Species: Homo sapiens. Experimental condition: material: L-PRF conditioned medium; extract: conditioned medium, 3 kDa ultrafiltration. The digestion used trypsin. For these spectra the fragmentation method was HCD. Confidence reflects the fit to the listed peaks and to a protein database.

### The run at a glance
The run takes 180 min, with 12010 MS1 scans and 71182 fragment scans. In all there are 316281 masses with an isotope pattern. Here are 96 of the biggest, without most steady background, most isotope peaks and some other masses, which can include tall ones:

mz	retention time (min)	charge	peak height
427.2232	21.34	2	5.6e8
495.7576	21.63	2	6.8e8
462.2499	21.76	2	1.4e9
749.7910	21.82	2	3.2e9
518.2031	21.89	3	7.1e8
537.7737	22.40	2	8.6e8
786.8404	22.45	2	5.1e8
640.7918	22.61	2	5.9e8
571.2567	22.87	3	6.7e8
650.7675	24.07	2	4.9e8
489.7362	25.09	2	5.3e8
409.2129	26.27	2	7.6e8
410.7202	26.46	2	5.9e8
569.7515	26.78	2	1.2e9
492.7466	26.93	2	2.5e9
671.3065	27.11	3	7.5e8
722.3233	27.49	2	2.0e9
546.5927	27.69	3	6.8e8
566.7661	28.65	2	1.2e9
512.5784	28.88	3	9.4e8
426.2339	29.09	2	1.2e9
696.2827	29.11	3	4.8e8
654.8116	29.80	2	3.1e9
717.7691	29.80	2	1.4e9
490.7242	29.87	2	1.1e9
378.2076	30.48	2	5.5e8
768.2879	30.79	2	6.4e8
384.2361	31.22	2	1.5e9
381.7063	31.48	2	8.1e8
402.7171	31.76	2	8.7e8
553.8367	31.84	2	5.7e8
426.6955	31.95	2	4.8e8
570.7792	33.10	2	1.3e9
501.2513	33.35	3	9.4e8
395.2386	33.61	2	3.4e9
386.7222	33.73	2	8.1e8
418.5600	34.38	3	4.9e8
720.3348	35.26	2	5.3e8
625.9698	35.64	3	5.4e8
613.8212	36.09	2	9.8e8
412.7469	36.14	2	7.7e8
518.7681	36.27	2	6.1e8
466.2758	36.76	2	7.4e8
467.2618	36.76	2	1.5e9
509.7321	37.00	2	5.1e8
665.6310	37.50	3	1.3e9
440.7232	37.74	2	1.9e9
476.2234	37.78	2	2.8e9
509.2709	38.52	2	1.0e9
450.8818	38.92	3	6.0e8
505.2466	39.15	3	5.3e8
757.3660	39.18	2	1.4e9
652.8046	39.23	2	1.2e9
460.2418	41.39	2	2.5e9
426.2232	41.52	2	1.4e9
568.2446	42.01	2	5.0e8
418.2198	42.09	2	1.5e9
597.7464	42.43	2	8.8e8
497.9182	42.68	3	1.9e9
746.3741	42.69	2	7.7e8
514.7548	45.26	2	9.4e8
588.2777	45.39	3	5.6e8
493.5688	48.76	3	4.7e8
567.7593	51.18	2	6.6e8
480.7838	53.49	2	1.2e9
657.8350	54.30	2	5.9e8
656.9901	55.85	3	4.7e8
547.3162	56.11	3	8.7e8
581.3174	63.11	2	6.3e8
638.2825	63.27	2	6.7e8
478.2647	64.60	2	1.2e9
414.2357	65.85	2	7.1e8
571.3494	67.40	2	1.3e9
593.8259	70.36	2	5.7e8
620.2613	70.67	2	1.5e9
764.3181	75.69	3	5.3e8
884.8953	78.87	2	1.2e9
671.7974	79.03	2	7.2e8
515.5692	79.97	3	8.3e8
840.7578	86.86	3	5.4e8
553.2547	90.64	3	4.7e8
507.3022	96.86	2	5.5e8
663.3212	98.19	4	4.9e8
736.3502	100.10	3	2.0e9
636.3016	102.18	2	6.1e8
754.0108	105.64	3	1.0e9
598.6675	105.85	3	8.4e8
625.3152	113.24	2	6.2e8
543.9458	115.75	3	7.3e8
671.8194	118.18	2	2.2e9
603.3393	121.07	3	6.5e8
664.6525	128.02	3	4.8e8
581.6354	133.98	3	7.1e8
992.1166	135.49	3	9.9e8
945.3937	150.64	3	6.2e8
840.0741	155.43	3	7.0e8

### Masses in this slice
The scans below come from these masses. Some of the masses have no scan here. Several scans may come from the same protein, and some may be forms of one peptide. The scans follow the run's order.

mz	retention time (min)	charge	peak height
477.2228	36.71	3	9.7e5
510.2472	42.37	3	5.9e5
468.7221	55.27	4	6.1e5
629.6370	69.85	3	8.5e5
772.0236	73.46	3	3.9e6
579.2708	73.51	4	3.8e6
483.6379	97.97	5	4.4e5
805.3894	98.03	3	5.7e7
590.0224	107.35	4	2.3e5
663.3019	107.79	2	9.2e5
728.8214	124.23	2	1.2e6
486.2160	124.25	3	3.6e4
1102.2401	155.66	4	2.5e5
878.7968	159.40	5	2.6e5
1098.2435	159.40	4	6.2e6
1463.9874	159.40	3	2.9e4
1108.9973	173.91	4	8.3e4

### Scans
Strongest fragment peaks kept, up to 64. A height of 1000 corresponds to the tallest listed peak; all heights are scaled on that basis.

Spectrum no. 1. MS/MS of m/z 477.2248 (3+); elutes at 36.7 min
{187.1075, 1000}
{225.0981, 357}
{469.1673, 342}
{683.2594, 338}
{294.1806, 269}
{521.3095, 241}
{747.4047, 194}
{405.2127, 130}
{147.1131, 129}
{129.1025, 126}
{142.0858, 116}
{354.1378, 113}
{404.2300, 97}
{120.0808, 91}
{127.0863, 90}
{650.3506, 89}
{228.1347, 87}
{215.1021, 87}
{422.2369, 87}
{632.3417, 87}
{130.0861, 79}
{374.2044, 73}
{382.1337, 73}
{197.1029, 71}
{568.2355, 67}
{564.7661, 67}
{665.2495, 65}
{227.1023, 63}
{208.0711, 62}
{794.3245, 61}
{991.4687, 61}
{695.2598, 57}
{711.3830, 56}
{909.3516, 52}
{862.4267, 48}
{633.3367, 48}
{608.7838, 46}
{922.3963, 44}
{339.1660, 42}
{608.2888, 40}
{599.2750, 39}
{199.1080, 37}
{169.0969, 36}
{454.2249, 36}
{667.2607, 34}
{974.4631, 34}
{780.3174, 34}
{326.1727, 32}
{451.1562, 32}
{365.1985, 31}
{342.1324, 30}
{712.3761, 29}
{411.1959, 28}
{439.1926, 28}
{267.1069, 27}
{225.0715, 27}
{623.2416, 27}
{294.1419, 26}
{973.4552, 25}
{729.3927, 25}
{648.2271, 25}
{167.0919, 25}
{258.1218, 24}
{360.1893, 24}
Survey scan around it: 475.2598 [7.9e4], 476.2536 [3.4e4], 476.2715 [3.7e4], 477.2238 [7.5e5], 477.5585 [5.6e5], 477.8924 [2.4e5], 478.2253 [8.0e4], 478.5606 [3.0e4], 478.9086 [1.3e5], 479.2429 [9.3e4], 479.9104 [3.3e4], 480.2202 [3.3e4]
Putative peptide: DVSHEDPEVQFK
Estimated confidence: 99%
From: Immunoglobulin heavy constant gamma 3 (IGHG3, P01860)
What each peak is:
{187.1075, 1000} a(2)
{225.0981, 357} internal SH
{469.1673, 342} internal SHED
{683.2594, 338} b(6)
{294.1806, 269} y(2)
{521.3095, 241} y(4)
{747.4047, 194} y(6)
{405.2127, 130} y(3)-NH3
{147.1131, 129} y(1)
{129.1025, 126} y(1)-H2O
{142.0858, 116} n/a
{354.1378, 113} internal SHE
{404.2300, 97} y(3)-H2O
{120.0808, 91} imm(F)
{127.0863, 90} n/a
{650.3506, 89} y(5)
{228.1347, 87} internal VQ
{215.1021, 87} b(2)
{422.2369, 87} y(3)
{632.3417, 87} y(5)-H2O
{130.0861, 79} y(1)-NH3
{374.2044, 73} y(6)(2+)
{382.1337, 73} internal HED
{197.1029, 71} internal SH-CO
{568.2355, 67} b(5)
{564.7661, 67} y(9)(2+)
{665.2495, 65} b(6)-H2O
{227.1023, 63} internal PE
{208.0711, 62} n/a
{794.3245, 61} n/a
{991.4687, 61} y(8)
{695.2598, 57} n/a
{711.3830, 56} n/a
{909.3516, 52} b(8)
{862.4267, 48} y(7)
{633.3367, 48} y(5)-NH3
{608.7838, 46} n/a
{922.3963, 44} n/a
{339.1660, 42} n/a
{608.2888, 40} y(10)(2+)
{599.2750, 39} y(10)-H2O(2+)
{199.1080, 37} internal PE-CO
{169.0969, 36} n/a
{454.2249, 36} internal PEVQ
{667.2607, 34} n/a
{974.4631, 34} y(8)-NH3
{780.3174, 34} b(7)
{326.1727, 32} internal PEV
{451.1562, 32} n/a
{365.1985, 31} y(6)-H2O(2+)
{342.1324, 30} b(6)(2+)
{712.3761, 29} n/a
{411.1959, 28} a(4)
{439.1926, 28} b(4)
{267.1069, 27} internal HE
{225.0715, 27} n/a
{623.2416, 27} n/a
{294.1419, 26} n/a
{973.4552, 25} y(8)-H2O
{729.3927, 25} y(6)-H2O
{648.2271, 25} n/a
{167.0919, 25} n/a
{258.1218, 24} n/a
{360.1893, 24} n/a

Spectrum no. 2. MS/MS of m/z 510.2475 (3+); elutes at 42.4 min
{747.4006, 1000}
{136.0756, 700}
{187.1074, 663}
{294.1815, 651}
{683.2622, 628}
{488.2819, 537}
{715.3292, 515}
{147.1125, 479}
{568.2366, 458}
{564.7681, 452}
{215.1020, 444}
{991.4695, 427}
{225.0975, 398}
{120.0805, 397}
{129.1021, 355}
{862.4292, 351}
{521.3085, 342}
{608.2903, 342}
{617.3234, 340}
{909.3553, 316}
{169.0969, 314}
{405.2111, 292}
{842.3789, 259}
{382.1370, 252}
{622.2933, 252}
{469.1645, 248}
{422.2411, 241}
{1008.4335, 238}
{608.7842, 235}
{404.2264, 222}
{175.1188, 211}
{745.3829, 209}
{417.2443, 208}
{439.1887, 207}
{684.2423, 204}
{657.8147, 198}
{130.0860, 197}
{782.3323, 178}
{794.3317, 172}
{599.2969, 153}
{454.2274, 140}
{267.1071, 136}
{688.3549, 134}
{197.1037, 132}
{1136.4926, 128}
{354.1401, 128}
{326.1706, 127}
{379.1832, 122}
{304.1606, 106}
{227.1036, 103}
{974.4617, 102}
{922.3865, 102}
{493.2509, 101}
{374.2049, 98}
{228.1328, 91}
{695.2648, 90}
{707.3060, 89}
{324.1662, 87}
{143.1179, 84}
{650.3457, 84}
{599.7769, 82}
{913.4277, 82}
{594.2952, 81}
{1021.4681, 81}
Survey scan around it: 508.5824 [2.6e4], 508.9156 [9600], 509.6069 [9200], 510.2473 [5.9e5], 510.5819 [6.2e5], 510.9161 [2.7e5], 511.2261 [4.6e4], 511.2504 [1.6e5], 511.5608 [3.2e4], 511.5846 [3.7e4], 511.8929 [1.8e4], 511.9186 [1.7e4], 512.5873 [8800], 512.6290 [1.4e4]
Relative to scan 1, the neutral mass is about 99.07 Da heavier. The peaks in common include that scan's y(4), y(5), y(6), y(6)(2+), y(7), y(8), y(9)(2+) and y(10)(2+). Shifted by that mass: that scan's b(6) to 782.3323 (b(7) here), b(8) to 1008.4335 (b(9) here).
Putative peptide: VDVSHEDPEVQFK
Estimated confidence: 99%
From: Immunoglobulin heavy constant gamma 3 (IGHG3, P01860)
What each peak is:
{747.4006, 1000} y(6)
{136.0756, 700} n/a
{187.1074, 663} a(2)
{294.1815, 651} y(2)
{683.2622, 628} n/a
{488.2819, 537} n/a
{715.3292, 515} y(12)(2+)
{147.1125, 479} y(1)
{568.2366, 458} n/a
{564.7681, 452} y(9)(2+)
{215.1020, 444} b(2)
{991.4695, 427} y(8)
{225.0975, 398} internal SH
{120.0805, 397} imm(F)
{129.1021, 355} y(1)-H2O
{862.4292, 351} y(7)
{521.3085, 342} y(4)
{608.2903, 342} y(10)(2+)
{617.3234, 340} n/a
{909.3553, 316} n/a
{169.0969, 314} n/a
{405.2111, 292} y(3)-NH3
{842.3789, 259} n/a
{382.1370, 252} internal HED
{622.2933, 252} n/a
{469.1645, 248} internal SHED
{422.2411, 241} y(3)
{1008.4335, 238} b(9)
{608.7842, 235} n/a
{404.2264, 222} y(3)-H2O
{175.1188, 211} n/a
{745.3829, 209} n/a
{417.2443, 208} n/a
{439.1887, 207} n/a
{684.2423, 204} n/a
{657.8147, 198} y(11)(2+)
{130.0860, 197} y(1)-NH3
{782.3323, 178} b(7)
{794.3317, 172} n/a
{599.2969, 153} n/a
{454.2274, 140} internal PEVQ
{267.1071, 136} internal HE
{688.3549, 134} n/a
{197.1037, 132} internal SH-CO
{1136.4926, 128} n/a
{354.1401, 128} internal SHE
{326.1706, 127} internal PEV
{379.1832, 122} n/a
{304.1606, 106} n/a
{227.1036, 103} internal PE
{974.4617, 102} n/a
{922.3865, 102} n/a
{493.2509, 101} n/a
{374.2049, 98} y(6)(2+)
{228.1328, 91} internal VQ
{695.2648, 90} n/a
{707.3060, 89} n/a
{324.1662, 87} internal VSH
{143.1179, 84} n/a
{650.3457, 84} y(5)
{599.7769, 82} y(10)-NH3(2+)
{913.4277, 82} n/a
{594.2952, 81} n/a
{1021.4681, 81} n/a

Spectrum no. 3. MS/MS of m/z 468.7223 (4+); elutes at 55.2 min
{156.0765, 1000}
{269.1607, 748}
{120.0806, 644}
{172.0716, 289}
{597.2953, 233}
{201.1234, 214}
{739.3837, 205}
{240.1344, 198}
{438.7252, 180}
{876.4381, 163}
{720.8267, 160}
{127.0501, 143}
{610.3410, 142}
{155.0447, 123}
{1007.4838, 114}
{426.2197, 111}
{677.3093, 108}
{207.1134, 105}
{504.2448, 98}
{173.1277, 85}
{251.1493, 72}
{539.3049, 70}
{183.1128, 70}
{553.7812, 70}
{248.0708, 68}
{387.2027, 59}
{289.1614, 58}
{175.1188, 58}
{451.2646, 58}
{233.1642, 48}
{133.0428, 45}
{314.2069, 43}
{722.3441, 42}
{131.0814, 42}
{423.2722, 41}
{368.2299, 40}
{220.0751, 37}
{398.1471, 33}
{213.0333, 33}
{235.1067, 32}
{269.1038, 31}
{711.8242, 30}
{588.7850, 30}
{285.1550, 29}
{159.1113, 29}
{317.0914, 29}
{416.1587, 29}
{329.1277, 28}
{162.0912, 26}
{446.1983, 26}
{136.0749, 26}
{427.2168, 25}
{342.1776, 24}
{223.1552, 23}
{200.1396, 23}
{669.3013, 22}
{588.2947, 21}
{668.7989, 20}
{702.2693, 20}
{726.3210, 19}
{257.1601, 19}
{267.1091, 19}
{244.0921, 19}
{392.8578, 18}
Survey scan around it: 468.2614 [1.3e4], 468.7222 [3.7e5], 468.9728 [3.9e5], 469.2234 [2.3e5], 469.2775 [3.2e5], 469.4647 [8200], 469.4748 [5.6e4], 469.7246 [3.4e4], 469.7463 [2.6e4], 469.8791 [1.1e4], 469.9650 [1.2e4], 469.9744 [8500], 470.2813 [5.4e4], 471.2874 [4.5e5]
Putative peptide: GNIFSC(cam)SVMHEALHNR
Estimated confidence: 99%
From: Immunoglobulin heavy constant gamma 3 (IGHG3, P01860)
What each peak is:
{156.0765, 1000} n/a
{269.1607, 748} n/a
{120.0806, 644} imm(F)
{172.0716, 289} b(2)
{597.2953, 233} y(10)(2+)
{201.1234, 214} n/a
{739.3837, 205} y(6)
{240.1344, 198} n/a
{438.7252, 180} y(7)(2+)
{876.4381, 163} y(7)
{720.8267, 160} y(12)(2+)
{127.0501, 143} n/a
{610.3410, 142} y(5)
{155.0447, 123} b(2)-NH3
{1007.4838, 114} y(8)
{426.2197, 111} y(3)
{677.3093, 108} y(11)(2+)
{207.1134, 105} internal FS-CO
{504.2448, 98} y(8)(2+)
{173.1277, 85} n/a
{251.1493, 72} internal LH
{539.3049, 70} y(4)
{183.1128, 70} n/a
{553.7812, 70} y(9)(2+)
{248.0708, 68} internal SC(cam)
{387.2027, 59} n/a
{289.1614, 58} y(2)
{175.1188, 58} y(1)
{451.2646, 58} n/a
{233.1642, 48} n/a
{133.0428, 45} imm(C(cam))
{314.2069, 43} n/a
{722.3441, 42} n/a
{131.0814, 42} n/a
{423.2722, 41} n/a
{368.2299, 40} n/a
{220.0751, 37} internal SC(cam)-CO
{398.1471, 33} internal MHE
{213.0333, 33} n/a
{235.1067, 32} internal FS
{269.1038, 31} internal MH
{711.8242, 30} y(12)-H2O(2+)
{588.7850, 30} y(10)-NH3(2+)
{285.1550, 29} b(3)
{159.1113, 29} n/a
{317.0914, 29} n/a
{416.1587, 29} n/a
{329.1277, 28} n/a
{162.0912, 26} n/a
{446.1983, 26} n/a
{136.0749, 26} n/a
{427.2168, 25} n/a
{342.1776, 24} n/a
{223.1552, 23} internal LH-CO
{200.1396, 23} n/a
{669.3013, 22} y(11)-NH3(2+) isotope
{588.2947, 21} y(10)-H2O(2+)
{668.7989, 20} y(11)-NH3(2+)
{702.2693, 20} n/a
{726.3210, 19} n/a
{257.1601, 19} a(3)
{267.1091, 19} internal HE
{244.0921, 19} n/a
{392.8578, 18} n/a

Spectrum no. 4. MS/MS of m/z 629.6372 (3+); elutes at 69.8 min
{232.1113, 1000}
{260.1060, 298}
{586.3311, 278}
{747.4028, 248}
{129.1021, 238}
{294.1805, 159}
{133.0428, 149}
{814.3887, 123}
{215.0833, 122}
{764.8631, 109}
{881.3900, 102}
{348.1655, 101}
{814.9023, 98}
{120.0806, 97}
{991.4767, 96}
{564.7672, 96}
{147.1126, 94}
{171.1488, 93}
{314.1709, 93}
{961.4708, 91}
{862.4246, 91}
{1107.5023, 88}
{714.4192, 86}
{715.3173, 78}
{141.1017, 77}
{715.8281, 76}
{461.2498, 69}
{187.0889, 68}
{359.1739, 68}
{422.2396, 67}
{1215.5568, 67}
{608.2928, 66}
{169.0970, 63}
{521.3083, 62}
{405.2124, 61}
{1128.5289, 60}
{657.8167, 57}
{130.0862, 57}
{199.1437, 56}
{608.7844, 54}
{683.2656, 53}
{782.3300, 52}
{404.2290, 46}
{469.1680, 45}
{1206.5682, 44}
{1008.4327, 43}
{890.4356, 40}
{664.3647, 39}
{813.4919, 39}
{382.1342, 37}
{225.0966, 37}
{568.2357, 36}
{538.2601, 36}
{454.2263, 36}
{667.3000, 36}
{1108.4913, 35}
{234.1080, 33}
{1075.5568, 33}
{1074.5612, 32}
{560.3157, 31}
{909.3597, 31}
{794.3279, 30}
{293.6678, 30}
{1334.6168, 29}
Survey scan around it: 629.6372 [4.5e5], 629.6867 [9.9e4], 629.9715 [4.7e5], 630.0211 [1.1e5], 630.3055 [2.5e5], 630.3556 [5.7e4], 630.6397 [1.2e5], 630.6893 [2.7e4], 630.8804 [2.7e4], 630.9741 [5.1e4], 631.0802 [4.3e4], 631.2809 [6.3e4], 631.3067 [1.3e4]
Relative to scan 2, the neutral mass is about 358.17 Da heavier. Recurring here: that scan's y(3), y(4), y(6), y(7), y(8), y(9)(2+), y(10)(2+) and y(11)(2+).
Putative peptide: C(cam)VVVDVSHEDPEVQFK
Estimated confidence: 99%
From: Immunoglobulin heavy constant gamma 3 (IGHG3, P01860)
What each peak is:
{232.1113, 1000} a(2)
{260.1060, 298} b(2)
{586.3311, 278} n/a
{747.4028, 248} y(6)
{129.1021, 238} y(1)-H2O
{294.1805, 159} y(2)
{133.0428, 149} a(1)
{814.3887, 123} y(14)(2+)
{215.0833, 122} n/a
{764.8631, 109} y(13)(2+)
{881.3900, 102} n/a
{348.1655, 101} n/a
{814.9023, 98} n/a
{120.0806, 97} imm(F)
{991.4767, 96} y(8)
{564.7672, 96} y(9)(2+)
{147.1126, 94} y(1)
{171.1488, 93} internal VV-CO
{314.1709, 93} internal VVD
{961.4708, 91} n/a
{862.4246, 91} y(7)
{1107.5023, 88} n/a
{714.4192, 86} n/a
{715.3173, 78} n/a
{141.1017, 77} n/a
{715.8281, 76} n/a
{461.2498, 69} n/a
{187.0889, 68} n/a
{359.1739, 68} b(3)
{422.2396, 67} y(3)
{1215.5568, 67} y(10)
{608.2928, 66} y(10)(2+)
{169.0970, 63} n/a
{521.3083, 62} y(4)
{405.2124, 61} y(3)-NH3
{1128.5289, 60} y(9)
{657.8167, 57} y(11)(2+)
{130.0862, 57} y(1)-NH3
{199.1437, 56} internal VV
{608.7844, 54} n/a
{683.2656, 53} n/a
{782.3300, 52} n/a
{404.2290, 46} y(3)-H2O
{469.1680, 45} internal SHED
{1206.5682, 44} n/a
{1008.4327, 43} n/a
{890.4356, 40} n/a
{664.3647, 39} n/a
{813.4919, 39} n/a
{382.1342, 37} internal HED
{225.0966, 37} internal SH
{568.2357, 36} n/a
{538.2601, 36} n/a
{454.2263, 36} internal PEVQ
{667.3000, 36} n/a
{1108.4913, 35} n/a
{234.1080, 33} n/a
{1075.5568, 33} n/a
{1074.5612, 32} n/a
{560.3157, 31} n/a
{909.3597, 31} n/a
{794.3279, 30} n/a
{293.6678, 30} n/a
{1334.6168, 29} n/a

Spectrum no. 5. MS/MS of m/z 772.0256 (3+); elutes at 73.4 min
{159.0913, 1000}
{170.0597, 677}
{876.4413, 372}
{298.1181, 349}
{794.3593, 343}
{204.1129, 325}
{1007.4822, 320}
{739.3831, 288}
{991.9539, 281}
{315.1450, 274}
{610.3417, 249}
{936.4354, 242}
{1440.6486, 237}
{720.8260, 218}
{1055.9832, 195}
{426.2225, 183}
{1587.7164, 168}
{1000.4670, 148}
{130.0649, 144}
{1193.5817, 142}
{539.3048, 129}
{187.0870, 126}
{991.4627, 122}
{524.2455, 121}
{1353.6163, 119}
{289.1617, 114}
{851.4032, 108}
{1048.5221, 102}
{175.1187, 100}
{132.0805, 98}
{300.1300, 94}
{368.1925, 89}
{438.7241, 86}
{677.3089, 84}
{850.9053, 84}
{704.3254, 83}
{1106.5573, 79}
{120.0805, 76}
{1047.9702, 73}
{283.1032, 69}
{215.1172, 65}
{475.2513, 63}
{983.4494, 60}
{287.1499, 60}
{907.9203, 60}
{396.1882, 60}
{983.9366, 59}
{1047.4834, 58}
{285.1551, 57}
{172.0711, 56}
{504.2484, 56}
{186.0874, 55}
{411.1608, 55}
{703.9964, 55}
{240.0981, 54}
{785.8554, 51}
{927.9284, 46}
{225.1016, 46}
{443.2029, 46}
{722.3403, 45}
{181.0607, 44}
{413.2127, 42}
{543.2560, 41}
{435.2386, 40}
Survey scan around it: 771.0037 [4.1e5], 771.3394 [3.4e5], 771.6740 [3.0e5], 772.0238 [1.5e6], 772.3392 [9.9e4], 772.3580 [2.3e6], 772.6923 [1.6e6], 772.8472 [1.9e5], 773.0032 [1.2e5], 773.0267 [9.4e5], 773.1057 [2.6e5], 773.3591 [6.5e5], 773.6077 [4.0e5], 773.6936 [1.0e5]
Against scan 3, this peptide measures about 442.19 Da heavier. The peaks in common include that scan's y(5), y(6), y(7), y(7)(2+), y(8), y(8)(2+), y(11)(2+) and y(12)(2+).
Putative peptide: WQQGNIFSC(cam)SVMHEALHNR
Estimated confidence: 99%
From: Immunoglobulin heavy constant gamma 3 (IGHG3, P01860)
What each peak is:
{159.0913, 1000} imm(W)
{170.0597, 677} n/a
{876.4413, 372} y(7)
{298.1181, 349} b(2)-NH3
{794.3593, 343} y(13)(2+)
{204.1129, 325} n/a
{1007.4822, 320} y(8)
{739.3831, 288} y(6)
{991.9539, 281} y(17)-NH3(2+)
{315.1450, 274} b(2)
{610.3417, 249} y(5)
{936.4354, 242} y(16)(2+)
{1440.6486, 237} y(12)
{720.8260, 218} y(12)(2+)
{1055.9832, 195} y(18)-NH3(2+)
{426.2225, 183} y(3)
{1587.7164, 168} y(13)
{1000.4670, 148} y(17)(2+)
{130.0649, 144} n/a
{1193.5817, 142} y(10)
{539.3048, 129} y(4)
{187.0870, 126} n/a
{991.4627, 122} y(17)-H2O(2+)
{524.2455, 121} n/a
{1353.6163, 119} y(11)
{289.1617, 114} y(2)
{851.4032, 108} y(14)(2+) isotope
{1048.5221, 102} n/a
{175.1187, 100} y(1)
{132.0805, 98} n/a
{300.1300, 94} internal QGN
{368.1925, 89} n/a
{438.7241, 86} y(7)(2+)
{677.3089, 84} y(11)(2+)
{850.9053, 84} y(14)(2+)
{704.3254, 83} n/a
{1106.5573, 79} y(9)
{120.0805, 76} imm(F)
{1047.9702, 73} n/a
{283.1032, 69} n/a
{215.1172, 65} n/a
{475.2513, 63} n/a
{983.4494, 60} n/a
{287.1499, 60} a(2)
{907.9203, 60} y(15)(2+)
{396.1882, 60} n/a
{983.9366, 59} n/a
{1047.4834, 58} n/a
{285.1551, 57} internal GNI
{172.0711, 56} internal GN
{504.2484, 56} y(8)(2+)
{186.0874, 55} internal QG
{411.1608, 55} n/a
{703.9964, 55} n/a
{240.0981, 54} n/a
{785.8554, 51} y(13)-NH3(2+)
{927.9284, 46} y(16)-NH3(2+)
{225.1016, 46} n/a
{443.2029, 46} b(3)
{722.3403, 45} n/a
{181.0607, 44} n/a
{413.2127, 42} internal QGNI
{543.2560, 41} n/a
{435.2386, 40} n/a

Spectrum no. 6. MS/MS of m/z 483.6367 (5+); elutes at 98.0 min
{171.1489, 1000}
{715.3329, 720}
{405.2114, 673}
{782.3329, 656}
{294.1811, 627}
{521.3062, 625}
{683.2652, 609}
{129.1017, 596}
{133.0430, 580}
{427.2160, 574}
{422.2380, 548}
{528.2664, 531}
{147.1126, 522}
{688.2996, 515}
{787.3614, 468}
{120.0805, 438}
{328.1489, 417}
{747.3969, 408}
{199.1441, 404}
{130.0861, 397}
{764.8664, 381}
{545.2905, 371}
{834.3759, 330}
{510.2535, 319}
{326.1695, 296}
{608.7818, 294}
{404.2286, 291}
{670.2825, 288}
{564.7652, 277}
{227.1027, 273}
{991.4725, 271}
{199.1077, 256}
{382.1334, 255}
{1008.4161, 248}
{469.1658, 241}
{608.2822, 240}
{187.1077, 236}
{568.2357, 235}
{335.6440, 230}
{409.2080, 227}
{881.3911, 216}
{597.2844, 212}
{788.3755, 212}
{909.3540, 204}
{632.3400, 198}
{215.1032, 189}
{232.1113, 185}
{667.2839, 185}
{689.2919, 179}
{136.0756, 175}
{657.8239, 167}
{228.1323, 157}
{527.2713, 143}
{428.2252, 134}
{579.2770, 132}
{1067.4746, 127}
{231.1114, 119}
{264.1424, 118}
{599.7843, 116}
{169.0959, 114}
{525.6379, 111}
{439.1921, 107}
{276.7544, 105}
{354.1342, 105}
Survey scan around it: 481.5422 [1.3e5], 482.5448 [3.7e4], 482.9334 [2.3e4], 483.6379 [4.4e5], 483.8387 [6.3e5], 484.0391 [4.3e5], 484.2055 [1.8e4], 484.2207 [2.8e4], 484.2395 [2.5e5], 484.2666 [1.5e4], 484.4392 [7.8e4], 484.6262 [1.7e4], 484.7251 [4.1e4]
Against scan 4, this peptide measures about 527.26 Da heavier. Shared peaks include that scan's y(3), y(4), y(6), y(8), y(9)(2+), y(10)(2+), y(11)(2+) and y(13)(2+). Moved by the same mass: that scan's b(2) to 787.3614 (b(7) here).
Putative peptide: TPEVTC(cam)VVVDVSHEDPEVQFK
Estimated confidence: 98%
From: Immunoglobulin heavy constant gamma 3 (IGHG3, P01860)
What each peak is:
{171.1489, 1000} internal VV-CO
{715.3329, 720} y(12)(2+)
{405.2114, 673} y(3)-NH3
{782.3329, 656} n/a
{294.1811, 627} y(2)
{521.3062, 625} y(4)
{683.2652, 609} n/a
{129.1017, 596} y(1)-H2O
{133.0430, 580} imm(C(cam))
{427.2160, 574} b(4)
{422.2380, 548} y(3)
{528.2664, 531} b(5)
{147.1126, 522} y(1)
{688.2996, 515} b(6)
{787.3614, 468} b(7)
{120.0805, 438} imm(F)
{328.1489, 417} b(3)
{747.3969, 408} y(6)
{199.1441, 404} internal VV
{130.0861, 397} y(1)-NH3
{764.8664, 381} y(13)(2+)
{545.2905, 371} n/a
{834.3759, 330} b(15)(2+)
{510.2535, 319} y(13)(3+)
{326.1695, 296} internal PEV
{608.7818, 294} y(10)(2+) isotope
{404.2286, 291} y(3)-H2O
{670.2825, 288} b(6)-H2O
{564.7652, 277} y(9)(2+)
{227.1027, 273} internal PE
{991.4725, 271} y(8)
{199.1077, 256} b(2)
{382.1334, 255} internal HED
{1008.4161, 248} n/a
{469.1658, 241} internal SHED
{608.2822, 240} y(10)(2+)
{187.1077, 236} internal VS
{568.2357, 235} n/a
{335.6440, 230} n/a
{409.2080, 227} b(4)-H2O
{881.3911, 216} n/a
{597.2844, 212} n/a
{788.3755, 212} n/a
{909.3540, 204} n/a
{632.3400, 198} y(5)-H2O
{215.1032, 189} internal VD
{232.1113, 185} n/a
{667.2839, 185} n/a
{689.2919, 179} n/a
{136.0756, 175} n/a
{657.8239, 167} y(11)(2+)
{228.1323, 157} internal VQ
{527.2713, 143} n/a
{428.2252, 134} n/a
{579.2770, 132} n/a
{1067.4746, 127} n/a
{231.1114, 119} n/a
{264.1424, 118} n/a
{599.7843, 116} n/a
{169.0959, 114} internal VS-H2O
{525.6379, 111} n/a
{439.1921, 107} internal DVSH
{276.7544, 105} n/a
{354.1342, 105} n/a

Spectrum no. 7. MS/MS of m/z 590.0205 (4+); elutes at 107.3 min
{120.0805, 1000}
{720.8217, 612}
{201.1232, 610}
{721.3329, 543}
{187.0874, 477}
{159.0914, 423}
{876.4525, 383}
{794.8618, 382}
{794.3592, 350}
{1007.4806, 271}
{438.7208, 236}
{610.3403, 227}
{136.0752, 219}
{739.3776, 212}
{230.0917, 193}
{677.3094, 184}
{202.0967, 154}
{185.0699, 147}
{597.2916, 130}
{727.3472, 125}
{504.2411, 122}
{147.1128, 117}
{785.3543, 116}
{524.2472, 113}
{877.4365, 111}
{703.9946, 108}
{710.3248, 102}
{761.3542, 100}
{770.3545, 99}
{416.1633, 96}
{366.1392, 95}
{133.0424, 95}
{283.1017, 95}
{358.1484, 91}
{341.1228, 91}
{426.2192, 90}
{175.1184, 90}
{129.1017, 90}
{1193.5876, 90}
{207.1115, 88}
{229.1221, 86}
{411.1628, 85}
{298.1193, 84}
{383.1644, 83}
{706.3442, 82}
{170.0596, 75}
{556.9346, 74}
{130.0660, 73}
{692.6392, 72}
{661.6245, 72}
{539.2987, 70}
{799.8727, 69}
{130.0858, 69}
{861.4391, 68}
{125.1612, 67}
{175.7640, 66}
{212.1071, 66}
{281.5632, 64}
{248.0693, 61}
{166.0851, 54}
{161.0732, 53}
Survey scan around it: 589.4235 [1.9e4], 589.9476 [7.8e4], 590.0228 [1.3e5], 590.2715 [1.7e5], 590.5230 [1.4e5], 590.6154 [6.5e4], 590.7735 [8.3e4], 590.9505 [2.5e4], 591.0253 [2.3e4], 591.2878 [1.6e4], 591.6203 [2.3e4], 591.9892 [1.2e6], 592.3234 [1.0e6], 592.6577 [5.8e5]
Against scan 5, this peptide measures about 43.00 Da heavier. The peaks in common include scan 5's y(7), y(7)(2+), y(8), y(8)(2+), y(10), y(11)(2+), y(12)(2+) and y(13)(2+). Shifted by that mass: that scan's b(2) to 358.1484.
Putative peptide: (carb)-WQQGNIFSC(cam)SVMHEALHNR
Estimated confidence: 80%
From: Immunoglobulin heavy constant gamma 3 (IGHG3, P01860), if the peptide is right
What each peak is:
{120.0805, 1000} imm(F)
{720.8217, 612} y(12)(2+)
{201.1232, 610} n/a
{721.3329, 543} n/a
{187.0874, 477} n/a
{159.0914, 423} imm(W)
{876.4525, 383} y(7)
{794.8618, 382} y(13)(2+) isotope
{794.3592, 350} y(13)(2+)
{1007.4806, 271} y(8)
{438.7208, 236} y(7)(2+)
{610.3403, 227} y(5)
{136.0752, 219} n/a
{739.3776, 212} y(6)
{230.0917, 193} b(1)
{677.3094, 184} y(11)(2+)
{202.0967, 154} a(1)
{185.0699, 147} n/a
{597.2916, 130} y(10)(2+)
{727.3472, 125} n/a
{504.2411, 122} y(8)(2+)
{147.1128, 117} n/a
{785.3543, 116} y(13)-H2O(2+)
{524.2472, 113} n/a
{877.4365, 111} n/a
{703.9946, 108} n/a
{710.3248, 102} n/a
{761.3542, 100} n/a
{770.3545, 99} b(6)
{416.1633, 96} n/a
{366.1392, 95} n/a
{133.0424, 95} imm(C(cam))
{283.1017, 95} n/a
{358.1484, 91} b(2)
{341.1228, 91} b(2)-NH3
{426.2192, 90} y(3)
{175.1184, 90} y(1)
{129.1017, 90} n/a
{1193.5876, 90} y(10)
{207.1115, 88} n/a
{229.1221, 86} n/a
{411.1628, 85} n/a
{298.1193, 84} n/a
{383.1644, 83} n/a
{706.3442, 82} n/a
{170.0596, 75} n/a
{556.9346, 74} n/a
{130.0660, 73} n/a
{692.6392, 72} n/a
{661.6245, 72} n/a
{539.2987, 70} y(4)
{799.8727, 69} n/a
{130.0858, 69} n/a
{861.4391, 68} n/a
{125.1612, 67} n/a
{175.7640, 66} n/a
{212.1071, 66} n/a
{281.5632, 64} n/a
{248.0693, 61} internal SC(cam)
{166.0851, 54} n/a
{161.0732, 53} n/a

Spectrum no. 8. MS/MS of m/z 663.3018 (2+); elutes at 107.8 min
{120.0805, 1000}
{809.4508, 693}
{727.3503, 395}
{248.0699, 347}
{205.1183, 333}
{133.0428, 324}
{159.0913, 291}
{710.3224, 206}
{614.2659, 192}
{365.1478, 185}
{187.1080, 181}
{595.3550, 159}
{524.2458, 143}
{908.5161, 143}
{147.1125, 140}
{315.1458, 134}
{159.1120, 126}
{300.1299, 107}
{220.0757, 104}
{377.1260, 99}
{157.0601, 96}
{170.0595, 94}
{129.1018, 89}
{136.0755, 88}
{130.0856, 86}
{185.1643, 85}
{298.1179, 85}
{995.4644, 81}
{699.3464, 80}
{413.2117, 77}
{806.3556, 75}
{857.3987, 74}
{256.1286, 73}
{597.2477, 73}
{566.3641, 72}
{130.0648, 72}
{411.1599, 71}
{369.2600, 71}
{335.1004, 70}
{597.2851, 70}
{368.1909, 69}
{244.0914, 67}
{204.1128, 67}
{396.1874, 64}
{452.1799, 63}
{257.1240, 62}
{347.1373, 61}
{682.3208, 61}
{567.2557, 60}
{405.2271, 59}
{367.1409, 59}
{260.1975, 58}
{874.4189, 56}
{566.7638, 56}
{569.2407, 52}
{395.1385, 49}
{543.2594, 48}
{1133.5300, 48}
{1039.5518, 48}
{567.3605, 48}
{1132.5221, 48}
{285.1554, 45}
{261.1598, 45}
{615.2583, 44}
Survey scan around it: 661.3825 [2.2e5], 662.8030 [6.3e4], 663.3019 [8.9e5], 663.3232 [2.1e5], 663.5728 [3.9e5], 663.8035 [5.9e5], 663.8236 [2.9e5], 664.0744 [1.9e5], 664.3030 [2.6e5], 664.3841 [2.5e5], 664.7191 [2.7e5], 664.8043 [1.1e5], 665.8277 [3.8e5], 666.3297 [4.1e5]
Compared with scan 5, the neutral mass is about 988.47 Da lighter. Shared peaks include that scan's b(2). Shifted by that mass: scan 5's y(10) to 205.1183 (y(2) here), y(11) to 365.1478 (y(3) here), y(12) to 452.1799 (y(4) here).
Putative peptide: WQQGNIFSC(cam)SV
Estimated confidence: 99%
From: Immunoglobulin heavy constant gamma 3 (IGHG3, P01860)
What each peak is:
{120.0805, 1000} imm(F)
{809.4508, 693} n/a
{727.3503, 395} b(6)
{248.0699, 347} internal SC(cam)
{205.1183, 333} y(2)
{133.0428, 324} imm(C(cam))
{159.0913, 291} imm(W)
{710.3224, 206} b(6)-NH3
{614.2659, 192} b(5)
{365.1478, 185} y(3)
{187.1080, 181} y(2)-H2O
{595.3550, 159} n/a
{524.2458, 143} n/a
{908.5161, 143} n/a
{147.1125, 140} n/a
{315.1458, 134} b(2)
{159.1120, 126} n/a
{300.1299, 107} internal QGN
{220.0757, 104} internal SC(cam)-CO
{377.1260, 99} internal FSC(cam)-H2O
{157.0601, 96} n/a
{170.0595, 94} n/a
{129.1018, 89} n/a
{136.0755, 88} n/a
{130.0856, 86} n/a
{185.1643, 85} n/a
{298.1179, 85} b(2)-NH3
{995.4644, 81} n/a
{699.3464, 80} n/a
{413.2117, 77} internal QGNI
{806.3556, 75} n/a
{857.3987, 74} b(7)-NH3
{256.1286, 73} n/a
{597.2477, 73} n/a
{566.3641, 72} n/a
{130.0648, 72} n/a
{411.1599, 71} n/a
{369.2600, 71} n/a
{335.1004, 70} internal SC(cam)S
{597.2851, 70} n/a
{368.1909, 69} n/a
{244.0914, 67} n/a
{204.1128, 67} n/a
{396.1874, 64} n/a
{452.1799, 63} y(4)
{257.1240, 62} internal QQ
{347.1373, 61} y(3)-H2O
{682.3208, 61} n/a
{567.2557, 60} n/a
{405.2271, 59} n/a
{367.1409, 59} n/a
{260.1975, 58} n/a
{874.4189, 56} b(7)
{566.7638, 56} n/a
{569.2407, 52} n/a
{395.1385, 49} internal FSC(cam)
{543.2594, 48} n/a
{1133.5300, 48} n/a
{1039.5518, 48} n/a
{567.3605, 48} n/a
{1132.5221, 48} n/a
{285.1554, 45} internal GNI
{261.1598, 45} internal IF
{615.2583, 44} n/a

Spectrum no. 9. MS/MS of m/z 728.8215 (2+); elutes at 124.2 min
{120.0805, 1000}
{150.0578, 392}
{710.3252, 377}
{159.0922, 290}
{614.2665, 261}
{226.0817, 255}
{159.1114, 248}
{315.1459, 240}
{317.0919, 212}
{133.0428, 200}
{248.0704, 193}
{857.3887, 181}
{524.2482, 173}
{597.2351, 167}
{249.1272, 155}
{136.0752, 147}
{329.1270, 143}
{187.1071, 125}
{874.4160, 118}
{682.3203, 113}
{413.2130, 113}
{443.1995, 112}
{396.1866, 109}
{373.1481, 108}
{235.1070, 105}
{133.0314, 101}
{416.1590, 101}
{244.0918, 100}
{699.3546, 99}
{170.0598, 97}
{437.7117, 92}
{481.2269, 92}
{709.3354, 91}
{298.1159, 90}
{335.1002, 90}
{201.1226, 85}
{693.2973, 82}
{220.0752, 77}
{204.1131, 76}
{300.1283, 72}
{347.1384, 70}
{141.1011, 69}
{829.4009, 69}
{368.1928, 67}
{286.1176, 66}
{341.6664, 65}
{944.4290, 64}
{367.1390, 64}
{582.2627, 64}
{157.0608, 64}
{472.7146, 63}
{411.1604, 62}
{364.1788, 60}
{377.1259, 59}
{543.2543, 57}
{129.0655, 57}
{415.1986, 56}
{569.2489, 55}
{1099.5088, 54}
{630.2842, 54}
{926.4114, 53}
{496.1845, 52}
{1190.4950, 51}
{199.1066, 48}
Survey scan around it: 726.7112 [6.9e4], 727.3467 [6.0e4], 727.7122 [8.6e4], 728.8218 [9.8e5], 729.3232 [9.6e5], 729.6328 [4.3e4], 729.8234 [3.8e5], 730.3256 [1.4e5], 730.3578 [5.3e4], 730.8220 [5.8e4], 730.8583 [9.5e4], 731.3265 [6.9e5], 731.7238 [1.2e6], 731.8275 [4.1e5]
Relative to scan 8, the neutral mass is about 131.04 Da heavier. Shared peaks include that scan's b(2), b(5) and b(7). Shifted by that mass: scan 8's y(3) to 496.1845 (y(4) here).
Putative peptide: WQQGNIFSC(cam)SVM
Estimated confidence: 99%
From: Immunoglobulin heavy constant gamma 3 (IGHG3, P01860)
What each peak is:
{120.0805, 1000} imm(F)
{150.0578, 392} y(1)
{710.3252, 377} b(6)-NH3
{159.0922, 290} imm(W)
{614.2665, 261} b(5)
{226.0817, 255} n/a
{159.1114, 248} internal SV-CO
{315.1459, 240} b(2)
{317.0919, 212} internal SC(cam)S-H2O
{133.0428, 200} imm(C(cam))
{248.0704, 193} internal SC(cam)
{857.3887, 181} b(7)-NH3
{524.2482, 173} n/a
{597.2351, 167} b(5)-NH3
{249.1272, 155} y(2)
{136.0752, 147} n/a
{329.1270, 143} internal C(cam)SV-H2O
{187.1071, 125} internal SV
{874.4160, 118} b(7)
{682.3203, 113} n/a
{413.2130, 113} internal QGNI
{443.1995, 112} b(3)
{396.1866, 109} n/a
{373.1481, 108} n/a
{235.1070, 105} internal FS
{133.0314, 101} n/a
{416.1590, 101} n/a
{244.0918, 100} n/a
{699.3546, 99} n/a
{170.0598, 97} n/a
{437.7117, 92} n/a
{481.2269, 92} n/a
{709.3354, 91} b(6)-H2O
{298.1159, 90} b(2)-NH3
{335.1002, 90} internal SC(cam)S
{201.1226, 85} n/a
{693.2973, 82} n/a
{220.0752, 77} internal SC(cam)-CO
{204.1131, 76} n/a
{300.1283, 72} internal QGN
{347.1384, 70} internal C(cam)SV
{141.1011, 69} n/a
{829.4009, 69} n/a
{368.1928, 67} n/a
{286.1176, 66} n/a
{341.6664, 65} n/a
{944.4290, 64} b(8)-NH3
{367.1390, 64} n/a
{582.2627, 64} n/a
{157.0608, 64} n/a
{472.7146, 63} n/a
{411.1604, 62} n/a
{364.1788, 60} n/a
{377.1259, 59} n/a
{543.2543, 57} n/a
{129.0655, 57} n/a
{415.1986, 56} n/a
{569.2489, 55} n/a
{1099.5088, 54} n/a
{630.2842, 54} n/a
{926.4114, 53} n/a
{496.1845, 52} y(4)
{1190.4950, 51} b(10)-H2O
{199.1066, 48} n/a

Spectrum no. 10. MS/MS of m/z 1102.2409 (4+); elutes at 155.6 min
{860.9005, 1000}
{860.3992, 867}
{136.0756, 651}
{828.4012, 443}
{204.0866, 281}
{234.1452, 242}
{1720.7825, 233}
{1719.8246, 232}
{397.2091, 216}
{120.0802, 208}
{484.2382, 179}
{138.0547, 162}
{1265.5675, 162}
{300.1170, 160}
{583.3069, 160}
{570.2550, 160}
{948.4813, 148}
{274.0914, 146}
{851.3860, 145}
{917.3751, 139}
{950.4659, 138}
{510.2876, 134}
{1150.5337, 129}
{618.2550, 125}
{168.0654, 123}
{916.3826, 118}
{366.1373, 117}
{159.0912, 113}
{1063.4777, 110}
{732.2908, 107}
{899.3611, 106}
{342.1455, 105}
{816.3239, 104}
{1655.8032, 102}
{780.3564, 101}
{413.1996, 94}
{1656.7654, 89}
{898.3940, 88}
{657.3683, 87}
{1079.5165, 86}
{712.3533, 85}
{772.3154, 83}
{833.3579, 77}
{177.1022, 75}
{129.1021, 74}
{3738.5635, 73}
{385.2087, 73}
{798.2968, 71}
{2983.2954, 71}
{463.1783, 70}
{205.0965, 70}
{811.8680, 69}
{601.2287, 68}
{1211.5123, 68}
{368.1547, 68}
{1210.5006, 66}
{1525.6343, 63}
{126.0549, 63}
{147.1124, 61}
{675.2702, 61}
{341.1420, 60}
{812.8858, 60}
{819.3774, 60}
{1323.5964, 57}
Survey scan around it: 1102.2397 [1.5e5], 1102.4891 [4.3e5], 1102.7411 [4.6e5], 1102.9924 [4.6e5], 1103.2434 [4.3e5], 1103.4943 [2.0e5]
Putative peptide: GFYPSDIAVEWESSGQPENNYNTTPPM(ox)LDSDGSFFLYSK
Estimated confidence: 90%
From: Immunoglobulin heavy constant gamma 3 (IGHG3, P01860)
What each peak is:
{860.9005, 1000} y(15)(2+) isotope
{860.3992, 867} y(15)(2+)
{136.0756, 651} imm(Y)
{828.4012, 443} y(15)-CH4SO(2+)
{204.0866, 281} n/a
{234.1452, 242} y(2)
{1720.7825, 233} n/a
{1719.8246, 232} y(15)
{397.2091, 216} y(3)
{120.0802, 208} imm(F)
{484.2382, 179} internal PSDIA
{138.0547, 162} n/a
{1265.5675, 162} b(11)
{300.1170, 160} internal PSD
{583.3069, 160} internal PSDIAV
{570.2550, 160} internal PPM(ox)LD
{948.4813, 148} y(8)
{274.0914, 146} n/a
{851.3860, 145} b(8)
{917.3751, 139} n/a
{950.4659, 138} b(9)
{510.2876, 134} y(4)
{1150.5337, 129} y(10)
{618.2550, 125} internal PENNY
{168.0654, 123} n/a
{916.3826, 118} n/a
{366.1373, 117} n/a
{159.0912, 113} imm(W)
{1063.4777, 110} n/a
{732.2908, 107} internal PENNYN
{899.3611, 106} n/a
{342.1455, 105} internal PPM(ox)
{816.3239, 104} n/a
{1655.8032, 102} y(15)-CH4SO
{780.3564, 101} b(7)
{413.1996, 94} internal PSDI
{1656.7654, 89} n/a
{898.3940, 88} n/a
{657.3683, 87} y(5)
{1079.5165, 86} b(10)
{712.3533, 85} n/a
{772.3154, 83} n/a
{833.3579, 77} n/a
{177.1022, 75} a(2)
{129.1021, 74} y(1)-H2O
{3738.5635, 73} n/a
{385.2087, 73} n/a
{798.2968, 71} n/a
{2983.2954, 71} n/a
{463.1783, 70} internal YPSD
{205.0965, 70} b(2)
{811.8680, 69} y(14)(2+)
{601.2287, 68} n/a
{1211.5123, 68} n/a
{368.1547, 68} b(3)
{1210.5006, 66} n/a
{1525.6343, 63} n/a
{126.0549, 63} n/a
{147.1124, 61} y(1)
{675.2702, 61} n/a
{341.1420, 60} n/a
{812.8858, 60} n/a
{819.3774, 60} n/a
{1323.5964, 57} n/a

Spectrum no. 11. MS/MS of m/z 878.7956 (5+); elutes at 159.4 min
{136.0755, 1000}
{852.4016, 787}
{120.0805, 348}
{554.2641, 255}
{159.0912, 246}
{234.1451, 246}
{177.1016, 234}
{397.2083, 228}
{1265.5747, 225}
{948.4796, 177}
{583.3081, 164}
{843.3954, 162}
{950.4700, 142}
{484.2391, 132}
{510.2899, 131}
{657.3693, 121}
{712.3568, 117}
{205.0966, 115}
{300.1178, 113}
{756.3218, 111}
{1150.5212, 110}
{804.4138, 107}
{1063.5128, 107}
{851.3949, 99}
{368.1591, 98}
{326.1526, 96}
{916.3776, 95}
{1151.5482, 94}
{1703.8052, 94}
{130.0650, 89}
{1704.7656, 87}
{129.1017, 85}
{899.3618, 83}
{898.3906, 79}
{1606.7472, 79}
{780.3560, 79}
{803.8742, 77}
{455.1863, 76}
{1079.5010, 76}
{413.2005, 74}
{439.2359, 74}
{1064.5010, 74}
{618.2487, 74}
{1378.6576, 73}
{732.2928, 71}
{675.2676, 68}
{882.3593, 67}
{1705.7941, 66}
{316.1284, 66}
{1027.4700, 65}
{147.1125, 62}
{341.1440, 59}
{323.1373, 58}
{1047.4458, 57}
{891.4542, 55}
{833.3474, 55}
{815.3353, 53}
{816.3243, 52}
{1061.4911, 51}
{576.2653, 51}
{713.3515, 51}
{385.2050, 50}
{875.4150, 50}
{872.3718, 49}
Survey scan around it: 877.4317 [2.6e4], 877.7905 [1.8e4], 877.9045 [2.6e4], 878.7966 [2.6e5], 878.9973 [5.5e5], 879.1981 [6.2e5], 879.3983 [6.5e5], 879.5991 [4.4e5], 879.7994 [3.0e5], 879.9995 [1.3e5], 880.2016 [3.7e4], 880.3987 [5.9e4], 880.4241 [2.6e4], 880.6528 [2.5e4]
Compared with scan 10, the neutral mass is about 15.99 Da lighter. Recurring here: scan 10's b(11), y(1), y(2), y(3), y(4), y(5), y(8) and y(10). Shifted by that mass, divided by the ion's charge: that scan's y(14)(2+) to 803.8742, y(15) to 1703.8052, y(15)(2+) to 852.4016.
Putative peptide: GFYPSDIAVEWESSGQPENNYNTTPPMLDSDGSFFLYSK
Estimated confidence: 99%
From: Immunoglobulin heavy constant gamma 3 (IGHG3, P01860)
What each peak is:
{136.0755, 1000} imm(Y)
{852.4016, 787} y(15)(2+)
{120.0805, 348} imm(F)
{554.2641, 255} internal PPMLD
{159.0912, 246} imm(W)
{234.1451, 246} y(2)
{177.1016, 234} a(2)
{397.2083, 228} y(3)
{1265.5747, 225} b(11)
{948.4796, 177} y(8)
{583.3081, 164} internal PSDIAV
{843.3954, 162} y(15)-H2O(2+)
{950.4700, 142} b(9)
{484.2391, 132} internal PSDIA
{510.2899, 131} y(4)
{657.3693, 121} y(5)
{712.3568, 117} n/a
{205.0966, 115} b(2)
{300.1178, 113} internal PSD
{756.3218, 111} n/a
{1150.5212, 110} y(10)
{804.4138, 107} y(6)
{1063.5128, 107} y(9)
{851.3949, 99} b(8)
{368.1591, 98} b(3)
{326.1526, 96} internal PPM
{916.3776, 95} n/a
{1151.5482, 94} n/a
{1703.8052, 94} y(15)
{130.0650, 89} n/a
{1704.7656, 87} n/a
{129.1017, 85} y(1)-H2O
{899.3618, 83} n/a
{898.3906, 79} n/a
{1606.7472, 79} y(14)
{780.3560, 79} b(7)
{803.8742, 77} y(14)(2+)
{455.1863, 76} internal PENN
{1079.5010, 76} b(10)
{413.2005, 74} internal PSDI
{439.2359, 74} internal PPML
{1064.5010, 74} n/a
{618.2487, 74} internal PENNY
{1378.6576, 73} y(12)
{732.2928, 71} internal PENNYN
{675.2676, 68} n/a
{882.3593, 67} n/a
{1705.7941, 66} n/a
{316.1284, 66} internal EW
{1027.4700, 65} n/a
{147.1125, 62} y(1)
{341.1440, 59} internal PEN
{323.1373, 58} n/a
{1047.4458, 57} n/a
{891.4542, 55} y(7)
{833.3474, 55} n/a
{815.3353, 53} n/a
{816.3243, 52} n/a
{1061.4911, 51} b(10)-H2O
{576.2653, 51} n/a
{713.3515, 51} n/a
{385.2050, 50} n/a
{875.4150, 50} n/a
{872.3718, 49} n/a

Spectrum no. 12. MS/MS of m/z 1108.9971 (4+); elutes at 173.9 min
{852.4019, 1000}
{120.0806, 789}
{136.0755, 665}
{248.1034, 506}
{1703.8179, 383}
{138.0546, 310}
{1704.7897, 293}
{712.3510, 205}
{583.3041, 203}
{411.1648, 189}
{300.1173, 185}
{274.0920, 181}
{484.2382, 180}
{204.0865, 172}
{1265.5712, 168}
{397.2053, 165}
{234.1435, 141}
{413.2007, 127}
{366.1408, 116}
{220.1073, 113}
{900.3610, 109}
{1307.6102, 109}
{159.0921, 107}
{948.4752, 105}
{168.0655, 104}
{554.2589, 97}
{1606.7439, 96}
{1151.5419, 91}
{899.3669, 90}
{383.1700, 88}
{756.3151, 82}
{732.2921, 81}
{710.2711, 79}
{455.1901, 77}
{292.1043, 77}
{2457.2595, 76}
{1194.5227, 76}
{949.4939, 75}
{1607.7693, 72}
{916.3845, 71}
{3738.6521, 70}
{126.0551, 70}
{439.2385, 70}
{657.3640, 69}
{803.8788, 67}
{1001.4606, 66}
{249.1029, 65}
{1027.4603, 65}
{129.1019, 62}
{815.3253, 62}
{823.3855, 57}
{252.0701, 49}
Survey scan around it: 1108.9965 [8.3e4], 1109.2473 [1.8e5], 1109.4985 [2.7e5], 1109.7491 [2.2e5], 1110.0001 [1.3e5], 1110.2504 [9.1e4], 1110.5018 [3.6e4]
Putative peptide: (carb)-GFYPSDIAVEWESSGQPENNYNTTPPMLDSDGSFFLYSK
Estimated confidence: 40%
From: Immunoglobulin heavy constant gamma 3 (IGHG3, P01860), if the peptide is right
What each peak is:
{852.4019, 1000} y(15)(2+)
{120.0806, 789} imm(F)
{136.0755, 665} imm(Y)
{248.1034, 506} b(2)
{1703.8179, 383} y(15)
{138.0546, 310} n/a
{1704.7897, 293} n/a
{712.3510, 205} n/a
{583.3041, 203} internal PSDIAV
{411.1648, 189} b(3)
{300.1173, 185} internal PSD
{274.0920, 181} n/a
{484.2382, 180} internal PSDIA
{204.0865, 172} n/a
{1265.5712, 168} y(11)
{397.2053, 165} y(3)
{234.1435, 141} y(2)
{413.2007, 127} internal PSDI
{366.1408, 116} n/a
{220.1073, 113} a(2)
{900.3610, 109} n/a
{1307.6102, 109} n/a
{159.0921, 107} imm(W)
{948.4752, 105} y(8)
{168.0655, 104} n/a
{554.2589, 97} n/a
{1606.7439, 96} y(14)
{1151.5419, 91} n/a
{899.3669, 90} n/a
{383.1700, 88} a(3)
{756.3151, 82} n/a
{732.2921, 81} internal PENNYN
{710.2711, 79} b(6)
{455.1901, 77} internal PENN
{292.1043, 77} n/a
{2457.2595, 76} n/a
{1194.5227, 76} n/a
{949.4939, 75} n/a
{1607.7693, 72} n/a
{916.3845, 71} n/a
{3738.6521, 70} n/a
{126.0551, 70} n/a
{439.2385, 70} internal PPML
{657.3640, 69} y(5)
{803.8788, 67} y(14)(2+)
{1001.4606, 66} y(18)-H2O(2+)
{249.1029, 65} n/a
{1027.4603, 65} n/a
{129.1019, 62} y(1)-H2O
{815.3253, 62} n/a
{823.3855, 57} n/a
{252.0701, 49} n/a

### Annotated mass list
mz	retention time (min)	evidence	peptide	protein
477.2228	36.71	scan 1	DVSHEDPEVQFK	IGHG3
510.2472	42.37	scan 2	VDVSHEDPEVQFK	IGHG3
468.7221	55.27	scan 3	GNIFSC(cam)SVMHEALHNR	IGHG3
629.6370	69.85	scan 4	C(cam)VVVDVSHEDPEVQFK	IGHG3
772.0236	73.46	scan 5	WQQGNIFSC(cam)SVMHEALHNR	IGHG3
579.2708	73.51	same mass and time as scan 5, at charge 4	WQQGNIFSC(cam)SVMHEALHNR	IGHG3
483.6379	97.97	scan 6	TPEVTC(cam)VVVDVSHEDPEVQFK	IGHG3
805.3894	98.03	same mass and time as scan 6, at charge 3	TPEVTC(cam)VVVDVSHEDPEVQFK	IGHG3
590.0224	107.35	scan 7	(carb)-WQQGNIFSC(cam)SVMHEALHNR (uncertain)	IGHG3, if the peptide is right
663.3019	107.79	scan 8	WQQGNIFSC(cam)SV	IGHG3
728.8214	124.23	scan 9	WQQGNIFSC(cam)SVM	IGHG3
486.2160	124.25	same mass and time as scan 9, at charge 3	WQQGNIFSC(cam)SVM	IGHG3
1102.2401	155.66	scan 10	GFYPSDIAVEWESSGQPENNYNTTPPM(ox)LDSDGSFFLYSK	IGHG3
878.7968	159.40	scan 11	GFYPSDIAVEWESSGQPENNYNTTPPMLDSDGSFFLYSK	IGHG3
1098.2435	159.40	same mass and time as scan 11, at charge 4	GFYPSDIAVEWESSGQPENNYNTTPPMLDSDGSFFLYSK	IGHG3
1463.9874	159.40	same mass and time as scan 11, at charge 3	GFYPSDIAVEWESSGQPENNYNTTPPMLDSDGSFFLYSK	IGHG3
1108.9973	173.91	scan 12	(carb)-GFYPSDIAVEWESSGQPENNYNTTPPMLDSDGSFFLYSK (only a guess)	IGHG3, if the peptide is right

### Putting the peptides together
- Scans 1, 2, 3, 4, 5, 6, 8, 9, 10 and 11: 9 peptides of Immunoglobulin heavy constant gamma 3 (IGHG3, P01860). These scans cover residues 186-206, 301-339 and 347-365 of its 446 residues. Scans 7 and 12 may belong here too.